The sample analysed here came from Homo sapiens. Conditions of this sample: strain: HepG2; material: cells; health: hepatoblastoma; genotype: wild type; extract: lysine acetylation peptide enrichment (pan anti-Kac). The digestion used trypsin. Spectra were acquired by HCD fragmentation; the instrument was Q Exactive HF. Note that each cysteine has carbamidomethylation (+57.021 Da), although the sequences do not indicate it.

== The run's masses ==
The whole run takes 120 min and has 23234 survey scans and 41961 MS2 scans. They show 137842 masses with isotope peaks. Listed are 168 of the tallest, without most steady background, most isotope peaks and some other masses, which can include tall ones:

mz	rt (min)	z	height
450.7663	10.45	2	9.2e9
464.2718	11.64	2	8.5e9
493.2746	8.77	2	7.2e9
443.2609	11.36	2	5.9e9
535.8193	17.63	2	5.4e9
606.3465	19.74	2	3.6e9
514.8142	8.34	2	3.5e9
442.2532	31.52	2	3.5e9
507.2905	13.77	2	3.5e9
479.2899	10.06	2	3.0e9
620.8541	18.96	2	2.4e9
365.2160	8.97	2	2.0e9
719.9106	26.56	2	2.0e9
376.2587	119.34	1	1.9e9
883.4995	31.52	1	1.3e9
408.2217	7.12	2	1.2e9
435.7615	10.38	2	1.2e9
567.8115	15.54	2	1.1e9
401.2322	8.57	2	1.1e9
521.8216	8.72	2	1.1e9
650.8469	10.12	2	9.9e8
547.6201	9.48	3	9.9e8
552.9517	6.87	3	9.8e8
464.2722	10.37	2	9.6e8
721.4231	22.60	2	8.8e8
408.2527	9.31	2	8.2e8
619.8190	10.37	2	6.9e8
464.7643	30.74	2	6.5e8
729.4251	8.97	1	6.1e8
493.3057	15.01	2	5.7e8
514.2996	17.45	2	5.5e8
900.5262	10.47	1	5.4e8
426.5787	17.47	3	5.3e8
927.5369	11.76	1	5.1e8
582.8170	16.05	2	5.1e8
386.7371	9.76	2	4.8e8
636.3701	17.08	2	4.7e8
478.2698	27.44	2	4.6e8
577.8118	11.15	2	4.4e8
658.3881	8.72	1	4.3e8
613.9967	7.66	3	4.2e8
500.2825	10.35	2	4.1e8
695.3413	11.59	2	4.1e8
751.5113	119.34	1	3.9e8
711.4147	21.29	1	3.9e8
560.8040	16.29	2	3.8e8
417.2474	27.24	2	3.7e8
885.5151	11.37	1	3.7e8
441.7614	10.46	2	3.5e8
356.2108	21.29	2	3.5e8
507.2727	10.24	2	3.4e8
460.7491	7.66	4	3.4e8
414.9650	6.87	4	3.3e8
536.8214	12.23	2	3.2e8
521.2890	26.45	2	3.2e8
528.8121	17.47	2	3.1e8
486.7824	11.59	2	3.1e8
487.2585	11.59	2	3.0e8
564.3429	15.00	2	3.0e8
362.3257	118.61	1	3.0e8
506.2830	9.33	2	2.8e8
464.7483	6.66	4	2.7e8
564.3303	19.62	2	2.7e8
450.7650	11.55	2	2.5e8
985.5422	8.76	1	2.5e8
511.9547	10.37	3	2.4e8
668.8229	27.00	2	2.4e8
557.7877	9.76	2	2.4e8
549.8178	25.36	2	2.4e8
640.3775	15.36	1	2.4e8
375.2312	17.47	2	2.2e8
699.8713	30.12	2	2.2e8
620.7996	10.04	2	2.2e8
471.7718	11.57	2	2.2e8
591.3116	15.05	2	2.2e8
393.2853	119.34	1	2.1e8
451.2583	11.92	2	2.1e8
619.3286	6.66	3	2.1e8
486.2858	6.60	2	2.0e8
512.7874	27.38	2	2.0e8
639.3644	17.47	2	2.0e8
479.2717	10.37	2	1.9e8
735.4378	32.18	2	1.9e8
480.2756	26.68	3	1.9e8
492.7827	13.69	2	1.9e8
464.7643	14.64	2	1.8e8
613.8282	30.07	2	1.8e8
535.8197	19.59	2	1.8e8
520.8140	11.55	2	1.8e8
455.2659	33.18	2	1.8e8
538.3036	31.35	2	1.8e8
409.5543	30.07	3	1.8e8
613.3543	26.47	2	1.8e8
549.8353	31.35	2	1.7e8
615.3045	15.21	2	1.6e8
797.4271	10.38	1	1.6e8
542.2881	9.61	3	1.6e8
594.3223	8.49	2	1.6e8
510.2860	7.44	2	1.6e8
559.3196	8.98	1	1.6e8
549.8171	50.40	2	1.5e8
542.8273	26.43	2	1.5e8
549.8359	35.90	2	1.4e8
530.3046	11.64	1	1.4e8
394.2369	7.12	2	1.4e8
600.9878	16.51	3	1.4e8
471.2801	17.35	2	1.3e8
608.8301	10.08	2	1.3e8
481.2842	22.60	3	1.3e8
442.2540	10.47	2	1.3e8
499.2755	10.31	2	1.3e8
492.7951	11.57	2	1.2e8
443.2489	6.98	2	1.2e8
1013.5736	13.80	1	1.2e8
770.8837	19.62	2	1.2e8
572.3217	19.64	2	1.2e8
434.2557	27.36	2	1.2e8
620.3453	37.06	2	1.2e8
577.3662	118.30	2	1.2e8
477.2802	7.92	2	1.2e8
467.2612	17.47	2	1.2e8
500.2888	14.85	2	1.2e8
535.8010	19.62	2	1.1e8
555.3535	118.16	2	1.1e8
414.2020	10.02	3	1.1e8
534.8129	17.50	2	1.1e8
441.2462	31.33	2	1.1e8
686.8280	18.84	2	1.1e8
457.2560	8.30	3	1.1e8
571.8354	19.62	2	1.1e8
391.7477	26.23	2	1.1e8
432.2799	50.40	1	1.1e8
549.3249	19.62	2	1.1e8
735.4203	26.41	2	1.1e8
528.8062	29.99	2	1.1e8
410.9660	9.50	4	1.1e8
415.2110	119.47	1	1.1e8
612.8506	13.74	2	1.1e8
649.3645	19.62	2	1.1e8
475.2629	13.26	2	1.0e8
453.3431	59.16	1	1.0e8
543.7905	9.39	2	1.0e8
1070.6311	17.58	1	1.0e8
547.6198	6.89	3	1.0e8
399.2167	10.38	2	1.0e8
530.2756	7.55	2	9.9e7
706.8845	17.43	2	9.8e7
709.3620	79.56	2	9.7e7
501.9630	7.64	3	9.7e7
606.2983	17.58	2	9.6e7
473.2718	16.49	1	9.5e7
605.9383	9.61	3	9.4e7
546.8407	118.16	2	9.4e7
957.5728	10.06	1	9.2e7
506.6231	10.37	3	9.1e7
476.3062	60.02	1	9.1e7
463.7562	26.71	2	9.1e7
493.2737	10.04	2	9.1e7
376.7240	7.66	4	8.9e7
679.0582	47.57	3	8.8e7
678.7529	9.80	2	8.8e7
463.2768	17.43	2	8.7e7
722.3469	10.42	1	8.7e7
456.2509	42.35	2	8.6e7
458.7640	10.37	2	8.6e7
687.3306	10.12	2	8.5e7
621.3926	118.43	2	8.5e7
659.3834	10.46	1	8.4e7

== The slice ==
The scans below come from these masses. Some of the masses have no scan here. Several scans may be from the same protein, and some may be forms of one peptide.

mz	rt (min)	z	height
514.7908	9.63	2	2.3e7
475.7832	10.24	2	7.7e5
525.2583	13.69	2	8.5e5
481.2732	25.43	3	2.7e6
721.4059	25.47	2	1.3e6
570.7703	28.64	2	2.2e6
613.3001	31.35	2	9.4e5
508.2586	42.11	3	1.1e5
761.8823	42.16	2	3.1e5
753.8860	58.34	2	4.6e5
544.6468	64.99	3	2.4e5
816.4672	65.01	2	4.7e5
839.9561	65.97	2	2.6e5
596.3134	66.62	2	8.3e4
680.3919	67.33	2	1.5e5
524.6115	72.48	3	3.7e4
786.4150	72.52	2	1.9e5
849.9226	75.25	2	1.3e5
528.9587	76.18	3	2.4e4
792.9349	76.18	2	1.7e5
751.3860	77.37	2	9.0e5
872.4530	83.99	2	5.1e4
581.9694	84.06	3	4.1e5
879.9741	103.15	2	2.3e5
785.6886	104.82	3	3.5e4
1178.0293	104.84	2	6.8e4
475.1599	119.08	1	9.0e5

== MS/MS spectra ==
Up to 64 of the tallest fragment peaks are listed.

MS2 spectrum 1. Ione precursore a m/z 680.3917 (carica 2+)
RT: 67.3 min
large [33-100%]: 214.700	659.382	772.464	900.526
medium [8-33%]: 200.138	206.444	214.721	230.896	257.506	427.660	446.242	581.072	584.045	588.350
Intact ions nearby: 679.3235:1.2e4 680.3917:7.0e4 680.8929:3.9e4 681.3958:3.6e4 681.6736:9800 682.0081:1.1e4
Peak labels: no assignments
Interpretation: no peptide assigned

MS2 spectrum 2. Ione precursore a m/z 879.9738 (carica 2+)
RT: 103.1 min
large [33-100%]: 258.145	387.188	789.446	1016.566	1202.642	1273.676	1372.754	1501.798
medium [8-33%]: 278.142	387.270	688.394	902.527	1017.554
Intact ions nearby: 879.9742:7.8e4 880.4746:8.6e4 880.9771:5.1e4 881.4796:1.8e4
Peak labels:
* 258.145 = b2
* 387.188 = b3
* 387.270 = y3
* 688.394 = y6
* 789.446 = y7
* 902.527 = y8
* 1016.566 = y9
* 1202.642 = y10
* 1273.676 = y11
* 1372.754 = y12
* 1501.798 = y13
Interpretation: SK[+42.0106]EVAWNLTSVDLVR - probable / [+42.0106]-SKEVAWNLTSVDLVR - unlikely

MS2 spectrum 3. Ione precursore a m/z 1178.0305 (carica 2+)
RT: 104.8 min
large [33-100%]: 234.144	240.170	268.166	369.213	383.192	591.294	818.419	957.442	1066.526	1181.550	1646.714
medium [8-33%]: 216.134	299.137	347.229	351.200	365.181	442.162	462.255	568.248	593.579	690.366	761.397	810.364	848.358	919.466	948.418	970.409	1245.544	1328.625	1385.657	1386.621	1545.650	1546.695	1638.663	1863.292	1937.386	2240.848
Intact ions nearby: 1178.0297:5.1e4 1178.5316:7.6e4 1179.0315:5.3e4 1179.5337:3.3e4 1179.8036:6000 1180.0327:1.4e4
Peak labels:
* 216.134 = y2-H2O
* 234.144 = y2
* 240.170 = internal PK[+42.0106]-CO
* 268.166 = internal PK[+42.0106]
* 299.137 = a2
* 347.229 = y3
* 351.200 = internal PK[+42.0106]T-H2O
* 369.213 = internal PK[+42.0106]T
* 383.192 = internal DPK[+42.0106]
* 442.162 = b3
* 462.255 = y4
* 591.294 = y5
* 690.366 = y6
* 761.397 = y7
* 810.364 = b6
* 818.419 = y8
* 919.466 = y9
* 957.442 = y17^2
* 970.409 = b7
* 1066.526 = y10
* 1181.550 = y11
* 1328.625 = y12
* 1385.657 = y13
* 1545.650 = y14
* 1646.714 = y15
Interpretation: YYDPK[+42.0106]TCGFDFTGAVEDISK - confident

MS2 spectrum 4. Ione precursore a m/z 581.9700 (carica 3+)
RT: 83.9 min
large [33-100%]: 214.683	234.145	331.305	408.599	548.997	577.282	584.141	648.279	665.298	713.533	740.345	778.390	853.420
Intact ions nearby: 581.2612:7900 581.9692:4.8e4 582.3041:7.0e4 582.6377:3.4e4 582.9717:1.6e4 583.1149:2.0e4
Peak labels:
* 234.145 = y2
* 577.282 = y5
* 648.279 = b6-NH3
* 665.298 = b6
* 740.345 = y6
* 778.390 = b7
* 853.420 = y7
Interpretation: DNGK[+42.0106]HALIIYDDLSK - probable

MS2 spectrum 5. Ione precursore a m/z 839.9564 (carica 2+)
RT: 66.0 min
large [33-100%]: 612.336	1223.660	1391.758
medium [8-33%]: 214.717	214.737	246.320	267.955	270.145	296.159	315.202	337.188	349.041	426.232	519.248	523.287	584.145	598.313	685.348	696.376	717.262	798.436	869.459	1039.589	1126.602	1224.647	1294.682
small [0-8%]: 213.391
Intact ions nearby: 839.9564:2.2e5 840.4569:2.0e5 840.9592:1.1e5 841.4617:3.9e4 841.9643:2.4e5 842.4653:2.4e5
Peak labels:
* 270.145 = b3-H2O
* 315.202 = y3
* 426.232 = y4-H2O
* 523.287 = y5-H2O
* 598.313 = y6
* 612.336 = y12^2
* 685.348 = y7
* 696.376 = y14^2
* 798.436 = y8
* 869.459 = y9
* 1039.589 = y10
* 1126.602 = y11
* 1223.660 = y12
* 1294.682 = y13
* 1391.758 = y14
Interpretation: SSLPAPSK[+42.0106]ALSGPEPAK - confident

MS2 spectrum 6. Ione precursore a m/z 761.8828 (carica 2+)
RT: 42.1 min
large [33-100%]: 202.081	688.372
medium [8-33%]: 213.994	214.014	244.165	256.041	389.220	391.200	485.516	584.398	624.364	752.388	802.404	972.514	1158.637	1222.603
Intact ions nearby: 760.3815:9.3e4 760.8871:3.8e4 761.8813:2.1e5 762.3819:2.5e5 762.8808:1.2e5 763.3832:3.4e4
Peak labels:
* 202.081 = b2
* 244.165 = y2
* 391.200 = y3
* 688.372 = y6
* 802.404 = y7
* 972.514 = y8
* 1222.603 = y10
Interpretation: SNVSYK[+42.0106]NPSLM[+15.9949]PK - confident

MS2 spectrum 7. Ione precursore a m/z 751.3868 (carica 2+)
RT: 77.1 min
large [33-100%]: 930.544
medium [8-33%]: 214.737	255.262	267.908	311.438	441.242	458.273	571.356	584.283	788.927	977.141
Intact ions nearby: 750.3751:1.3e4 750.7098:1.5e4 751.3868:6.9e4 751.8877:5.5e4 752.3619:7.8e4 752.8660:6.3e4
Peak labels:
* 441.242 = y4-NH3
* 458.273 = y4
* 571.356 = y5
* 930.544 = y8
Interpretation: DDNGK[+42.0106]PYVLPSVR - probable

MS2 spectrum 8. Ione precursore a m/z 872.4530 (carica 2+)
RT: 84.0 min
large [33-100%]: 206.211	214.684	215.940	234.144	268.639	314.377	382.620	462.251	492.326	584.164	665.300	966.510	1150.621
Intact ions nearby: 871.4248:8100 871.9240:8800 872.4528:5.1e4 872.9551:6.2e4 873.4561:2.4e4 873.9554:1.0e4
Peak labels:
* 234.144 = y2
* 462.251 = y4
* 665.300 = b6
* 966.510 = y8
* 1150.621 = y10
Interpretation: DNGK[+42.0106]HALIIYDDLSK - probable

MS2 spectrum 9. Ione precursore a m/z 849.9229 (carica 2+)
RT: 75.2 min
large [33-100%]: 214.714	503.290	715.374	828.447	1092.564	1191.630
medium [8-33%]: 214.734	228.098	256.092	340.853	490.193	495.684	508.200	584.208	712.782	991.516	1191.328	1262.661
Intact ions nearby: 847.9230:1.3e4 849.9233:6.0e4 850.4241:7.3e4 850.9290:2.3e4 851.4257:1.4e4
Peak labels:
* 256.092 = b3-H2O
* 490.193 = b5-H2O
* 503.290 = y4
* 508.200 = b5
* 715.374 = y6
* 828.447 = y7
* 991.516 = y8
* 1092.564 = y9
* 1191.630 = y10
* 1262.661 = y11
Interpretation: DGTYAVTYIPDK[+42.0106]TGR - confident

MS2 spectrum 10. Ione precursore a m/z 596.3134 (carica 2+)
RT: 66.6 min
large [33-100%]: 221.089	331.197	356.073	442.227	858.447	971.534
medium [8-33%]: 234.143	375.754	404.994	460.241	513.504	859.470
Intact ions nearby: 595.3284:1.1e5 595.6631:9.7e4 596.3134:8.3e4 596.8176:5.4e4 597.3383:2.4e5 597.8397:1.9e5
Peak labels:
* 221.089 = b2
* 234.143 = y2
* 331.197 = y3
* 442.227 = y4-H2O
* 460.241 = y4
* 858.447 = y7
* 971.534 = y8
Interpretation: GYLDK[+42.0106]LEPSK - probable

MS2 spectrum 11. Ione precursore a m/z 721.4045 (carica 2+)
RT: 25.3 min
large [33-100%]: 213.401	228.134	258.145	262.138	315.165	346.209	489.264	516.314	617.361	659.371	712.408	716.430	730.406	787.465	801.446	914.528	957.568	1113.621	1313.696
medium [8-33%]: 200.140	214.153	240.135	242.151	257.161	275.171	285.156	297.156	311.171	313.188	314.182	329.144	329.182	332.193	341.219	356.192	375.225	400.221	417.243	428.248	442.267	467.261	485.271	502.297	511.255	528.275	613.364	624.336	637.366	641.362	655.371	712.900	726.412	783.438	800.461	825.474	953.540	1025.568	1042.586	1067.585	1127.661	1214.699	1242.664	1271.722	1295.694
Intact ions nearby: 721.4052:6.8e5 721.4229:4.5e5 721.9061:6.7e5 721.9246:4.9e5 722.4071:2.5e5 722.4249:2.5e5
Peak labels:
* 200.140 = b2
* 214.153 = internal QI-CO
* 228.134 = internal NL
* 242.151 = internal QI
* 257.161 = internal K[+42.0106]N-CO
* 262.138 = y2
* 285.156 = internal K[+42.0106]N
* 311.171 = b3-H2O
* 313.188 = internal AQI
* 329.144 = internal EAQ
* 329.182 = b3
* 356.192 = internal AK[+42.0106]N
* 375.225 = y3
* 400.221 = b4
* 489.264 = y4
* 511.255 = b5-NH3
* 528.275 = b5
* 613.364 = a6
* 624.336 = b6-NH3
* 641.362 = b6
* 659.371 = y5
* 712.408 = b7
* 712.900 = precursor-NH3^2
* 730.406 = y6
* 783.438 = b8
* 801.446 = y7
* 914.528 = y8
* 953.540 = b9
* 1025.568 = y9-NH3
* 1042.586 = y9
* 1067.585 = b10
* 1113.621 = y10
* 1242.664 = y11
* 1295.694 = b12
* 1313.696 = y12
Interpretation: KAEAQIAAK[+42.0106]NLDK - confident

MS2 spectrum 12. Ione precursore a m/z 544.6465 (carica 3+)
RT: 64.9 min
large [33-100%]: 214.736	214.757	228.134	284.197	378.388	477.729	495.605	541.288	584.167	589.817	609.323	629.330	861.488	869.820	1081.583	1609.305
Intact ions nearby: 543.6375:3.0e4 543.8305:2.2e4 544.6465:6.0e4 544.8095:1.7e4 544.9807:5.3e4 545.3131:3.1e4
Peak labels:
* 228.134 = internal GK[+42.0106]
* 284.197 = b3
* 541.288 = y11^2
* 589.817 = y12^2
* 609.323 = y13-H2O^2
* 629.330 = y6
* 1081.583 = y11
Interpretation: AVLLGPPGAGK[+42.0106]GTQAPR - probable

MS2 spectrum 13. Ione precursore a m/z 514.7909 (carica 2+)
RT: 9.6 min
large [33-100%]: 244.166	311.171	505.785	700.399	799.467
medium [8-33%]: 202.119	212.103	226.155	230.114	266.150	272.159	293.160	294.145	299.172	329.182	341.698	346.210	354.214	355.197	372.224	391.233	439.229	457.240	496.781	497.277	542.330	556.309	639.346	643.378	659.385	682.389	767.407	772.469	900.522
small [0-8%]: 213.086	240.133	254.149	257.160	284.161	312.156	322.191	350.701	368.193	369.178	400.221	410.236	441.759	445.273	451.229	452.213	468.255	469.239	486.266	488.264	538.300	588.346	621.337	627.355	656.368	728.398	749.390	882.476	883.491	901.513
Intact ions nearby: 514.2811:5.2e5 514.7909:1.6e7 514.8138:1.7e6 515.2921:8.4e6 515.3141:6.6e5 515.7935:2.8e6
Peak labels:
* 202.119 = a2
* 212.103 = b2-H2O
* 213.086 = b2-NH3
* 226.155 = y2-H2O
* 230.114 = b2
* 244.166 = y2
* 254.149 = internal TK[+42.0106]-H2O
* 272.159 = internal TK[+42.0106]
* 299.172 = internal K[+42.0106]Q
* 311.171 = b3-H2O
* 312.156 = b3-NH3
* 322.191 = y5^2
* 329.182 = b3
* 341.698 = y6-H2O^2
* 350.701 = y6^2
* 354.214 = y3-H2O
* 355.197 = y3-NH3
* 368.193 = b4-H2O
* 369.178 = b4-NH3
* 372.224 = y3
* 391.233 = y7-H2O^2
* 400.221 = internal TK[+42.0106]Q
* 441.759 = y8-H2O^2
* 457.240 = internal GTK[+42.0106]Q
* 469.239 = b5-H2O
* 505.785 = precursor-H2O^2
* 542.330 = y4
* 639.346 = b6-H2O
* 643.378 = y5
* 682.389 = y6-H2O
* 700.399 = y6
* 767.407 = b7-H2O
* 799.467 = y7
* 882.476 = b8
* 883.491 = y8-NH3
* 900.522 = y8
Interpretation: QTVGTK[+42.0106]QPK - confident

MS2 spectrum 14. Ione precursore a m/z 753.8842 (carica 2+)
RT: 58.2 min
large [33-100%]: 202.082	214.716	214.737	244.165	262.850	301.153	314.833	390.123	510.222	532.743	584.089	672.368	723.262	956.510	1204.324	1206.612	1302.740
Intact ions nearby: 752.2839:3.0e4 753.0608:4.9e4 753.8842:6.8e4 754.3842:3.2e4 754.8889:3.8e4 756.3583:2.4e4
Relative to scan 6, this peptide measures about 16.00 Da lighter. Shared peaks include scan 6's b2 and y2. Moved by the same mass: that scan's y6 to 672.368, y8 to 956.510, y10 to 1206.612.
Peak labels:
* 202.082 = b2
* 244.165 = y2
* 301.153 = b3
* 672.368 = y6
* 956.510 = y8
* 1206.612 = y10
Interpretation: SNVSYK[+42.0106]NPSLMPK - probable

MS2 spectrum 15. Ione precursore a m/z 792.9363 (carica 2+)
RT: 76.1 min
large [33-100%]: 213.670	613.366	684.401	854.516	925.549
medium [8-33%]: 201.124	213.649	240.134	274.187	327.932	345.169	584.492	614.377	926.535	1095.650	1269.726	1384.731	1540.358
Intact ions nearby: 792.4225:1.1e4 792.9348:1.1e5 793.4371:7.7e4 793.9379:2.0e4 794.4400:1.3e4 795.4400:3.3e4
Peak labels:
* 201.124 = b2
* 274.187 = y2
* 613.366 = y5
* 684.401 = y6
* 854.516 = y8
* 925.549 = y9
* 1095.650 = y10
* 1269.726 = y12
* 1384.731 = y13
Interpretation: TVDSSK[+42.0106]AGLAPLEVR - confident

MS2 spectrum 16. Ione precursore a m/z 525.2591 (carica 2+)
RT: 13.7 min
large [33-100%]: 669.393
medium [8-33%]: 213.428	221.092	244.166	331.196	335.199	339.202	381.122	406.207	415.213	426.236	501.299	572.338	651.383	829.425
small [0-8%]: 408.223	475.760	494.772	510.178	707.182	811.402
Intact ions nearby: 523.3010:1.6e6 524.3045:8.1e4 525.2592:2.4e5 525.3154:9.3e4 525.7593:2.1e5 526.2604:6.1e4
Peak labels:
* 221.092 = b2
* 244.166 = y2
* 331.196 = y3
* 335.199 = y6^2
* 339.202 = internal PAK[+42.0106]
* 381.122 = b3
* 406.207 = y7-H2O^2
* 415.213 = y7^2
* 426.236 = internal PAK[+42.0106]S
* 501.299 = y4
* 572.338 = y5
* 651.383 = y6-H2O
* 669.393 = y6
* 811.402 = y7-H2O
* 829.425 = y7
Interpretation: GYCPAK[+42.0106]SPK - confident

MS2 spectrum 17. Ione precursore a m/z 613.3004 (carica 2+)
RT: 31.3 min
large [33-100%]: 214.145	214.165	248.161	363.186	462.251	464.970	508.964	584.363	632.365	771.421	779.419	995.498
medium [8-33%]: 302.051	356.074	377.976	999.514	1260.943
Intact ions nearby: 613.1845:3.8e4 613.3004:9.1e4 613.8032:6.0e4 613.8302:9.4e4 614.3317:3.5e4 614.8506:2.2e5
Peak labels:
* 248.161 = y2
* 363.186 = y3
* 462.251 = y4
* 632.365 = y5
* 779.419 = y6
* 995.498 = y8
Interpretation: ETTDFK[+42.0106]VDTK - confident

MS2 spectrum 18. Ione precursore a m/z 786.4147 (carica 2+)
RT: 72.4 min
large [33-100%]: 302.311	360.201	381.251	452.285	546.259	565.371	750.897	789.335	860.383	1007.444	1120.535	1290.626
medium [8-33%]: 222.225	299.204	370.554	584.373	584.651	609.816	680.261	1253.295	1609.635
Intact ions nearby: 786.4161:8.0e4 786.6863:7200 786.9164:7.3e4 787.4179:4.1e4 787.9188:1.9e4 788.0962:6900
Peak labels:
* 360.201 = y3
* 381.251 = internal PLK[+42.0106]
* 452.285 = b4
* 546.259 = y5
* 565.371 = b5
* 750.897 = y13^2
* 789.335 = y7
* 860.383 = y8
* 1007.444 = y9
* 1120.535 = y10
* 1290.626 = y11
Interpretation: APLK[+42.0106]IFAQDGEGQR - confident

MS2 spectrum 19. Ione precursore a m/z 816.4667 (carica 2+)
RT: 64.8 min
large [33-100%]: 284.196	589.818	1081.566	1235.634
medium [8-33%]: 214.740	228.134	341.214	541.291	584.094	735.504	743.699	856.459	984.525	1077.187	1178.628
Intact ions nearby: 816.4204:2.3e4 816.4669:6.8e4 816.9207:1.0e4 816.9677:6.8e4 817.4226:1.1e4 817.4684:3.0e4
The same neutral mass as scan 12, in a different charge state and at about the same time. The peaks in common include scan 12's b3, y11, y11^2 and y12^2.
Peak labels:
* 228.134 = internal GK[+42.0106]
* 284.196 = b3
* 541.291 = y11^2
* 589.818 = y12^2
* 856.459 = y8
* 984.525 = y10
* 1081.566 = y11
* 1178.628 = y12
* 1235.634 = y13
Interpretation: AVLLGPPGAGK[+42.0106]GTQAPR - probable

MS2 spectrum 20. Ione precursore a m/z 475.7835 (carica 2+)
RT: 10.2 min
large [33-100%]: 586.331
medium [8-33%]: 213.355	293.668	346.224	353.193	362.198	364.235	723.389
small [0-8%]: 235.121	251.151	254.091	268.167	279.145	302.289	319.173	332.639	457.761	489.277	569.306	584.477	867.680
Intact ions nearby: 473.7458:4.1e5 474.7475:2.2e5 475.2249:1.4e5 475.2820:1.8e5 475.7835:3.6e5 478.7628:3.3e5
Peak labels:
* 235.121 = internal HP
* 251.151 = internal IH
* 268.167 = internal PK[+42.0106]
* 293.668 = y5^2
* 319.173 = y3
* 346.224 = b3-H2O
* 353.193 = y6-H2O^2
* 362.198 = y6^2
* 364.235 = b3
* 489.277 = y4
* 569.306 = y5-NH3
* 586.331 = y5
* 723.389 = y6
Interpretation: LIHPK[+42.0106]SGR isolated at M+1 - confident

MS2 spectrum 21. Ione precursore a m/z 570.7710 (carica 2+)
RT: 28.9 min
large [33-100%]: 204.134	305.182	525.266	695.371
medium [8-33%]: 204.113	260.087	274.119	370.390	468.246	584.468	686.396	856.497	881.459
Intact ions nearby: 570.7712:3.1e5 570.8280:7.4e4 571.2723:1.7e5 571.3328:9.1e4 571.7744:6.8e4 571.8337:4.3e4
Peak labels:
* 204.134 = y2
* 260.087 = b3
* 305.182 = y3
* 468.246 = y4
* 525.266 = y5
* 695.371 = y6
* 881.459 = y7
Interpretation: SGDWK[+42.0106]GYTGK - confident

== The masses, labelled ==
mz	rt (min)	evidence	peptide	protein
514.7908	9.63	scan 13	QTVGTK[+42.0106]QPK	AFF1
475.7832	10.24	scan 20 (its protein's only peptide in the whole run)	LIHPK[+42.0106]SGR isolated at M+1	AK2 (rests on one peptide)
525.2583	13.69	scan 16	GYCPAK[+42.0106]SPK	AFF1
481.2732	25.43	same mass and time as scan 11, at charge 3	KAEAQIAAK[+42.0106]NLDK	GOT2
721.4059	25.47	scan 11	KAEAQIAAK[+42.0106]NLDK	GOT2
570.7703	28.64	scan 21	SGDWK[+42.0106]GYTGK	GPI
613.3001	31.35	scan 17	ETTDFK[+42.0106]VDTK	FLNB
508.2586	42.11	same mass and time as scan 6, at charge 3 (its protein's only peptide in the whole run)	SNVSYK[+42.0106]NPSLM[+15.9949]PK	SUPT16H (rests on one peptide)
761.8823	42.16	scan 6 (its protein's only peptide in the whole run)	SNVSYK[+42.0106]NPSLM[+15.9949]PK	SUPT16H (rests on one peptide)
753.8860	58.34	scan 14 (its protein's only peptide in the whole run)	SNVSYK[+42.0106]NPSLMPK	SUPT16H (rests on one peptide)
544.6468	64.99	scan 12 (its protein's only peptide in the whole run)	AVLLGPPGAGK[+42.0106]GTQAPR	AK2 (rests on one peptide)
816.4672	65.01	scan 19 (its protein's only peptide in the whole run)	AVLLGPPGAGK[+42.0106]GTQAPR	AK2 (rests on one peptide)
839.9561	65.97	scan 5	SSLPAPSK[+42.0106]ALSGPEPAK	AFF1
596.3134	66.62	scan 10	GYLDK[+42.0106]LEPSK	ATP5F1A
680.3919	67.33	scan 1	unlabelled	-
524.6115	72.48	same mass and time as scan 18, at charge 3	APLK[+42.0106]IFAQDGEGQR	FLNB
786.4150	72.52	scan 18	APLK[+42.0106]IFAQDGEGQR	FLNB
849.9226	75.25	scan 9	DGTYAVTYIPDK[+42.0106]TGR	FLNB
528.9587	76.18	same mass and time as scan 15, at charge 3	TVDSSK[+42.0106]AGLAPLEVR	FLNB
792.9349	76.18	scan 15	TVDSSK[+42.0106]AGLAPLEVR	FLNB
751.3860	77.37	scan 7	DDNGK[+42.0106]PYVLPSVR	GOT2
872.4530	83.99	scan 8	DNGK[+42.0106]HALIIYDDLSK	ATP5F1A
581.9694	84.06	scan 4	DNGK[+42.0106]HALIIYDDLSK	ATP5F1A
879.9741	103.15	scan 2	SK[+42.0106]EVAWNLTSVDLVR (site uncertain)	ACOX1
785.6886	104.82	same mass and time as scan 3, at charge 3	YYDPK[+42.0106]TCGFDFTGAVEDISK	GOT2
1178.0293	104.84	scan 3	YYDPK[+42.0106]TCGFDFTGAVEDISK	GOT2
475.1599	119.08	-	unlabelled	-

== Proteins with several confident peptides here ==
- Scans 3, 7 and 11: 3 peptides of Aspartate aminotransferase, mitochondrial (GOT2, P00505). These scans cover residues 69-94 and 181-200 of its 430 residues.
- Scans 4, 8 and 10: 2 peptides of ATP synthase F(1) complex subunit alpha, mitochondrial (ATP5F1A, P25705). These scans cover residues 302-316 and 494-503 of its 553 residues.
- Scans 5, 13 and 16: 3 peptides of AF4/FMR2 family member 1 (AFF1, P51825). These scans cover residues 239-247, 598-606 and 674-690 of its 1210 residues.
- Scans 9, 15, 17 and 18: 4 peptides of Filamin-B (FLNB, O75369). These scans cover residues 471-480, 678-691, 1444-1458 and 1573-1587 of its 2602 residues.
- Scans 12, 19 and 20: 2 peptides of Adenylate kinase 2, mitochondrial (AK2, P54819). These scans cover residues 18-34 and 143-150 of its 239 residues.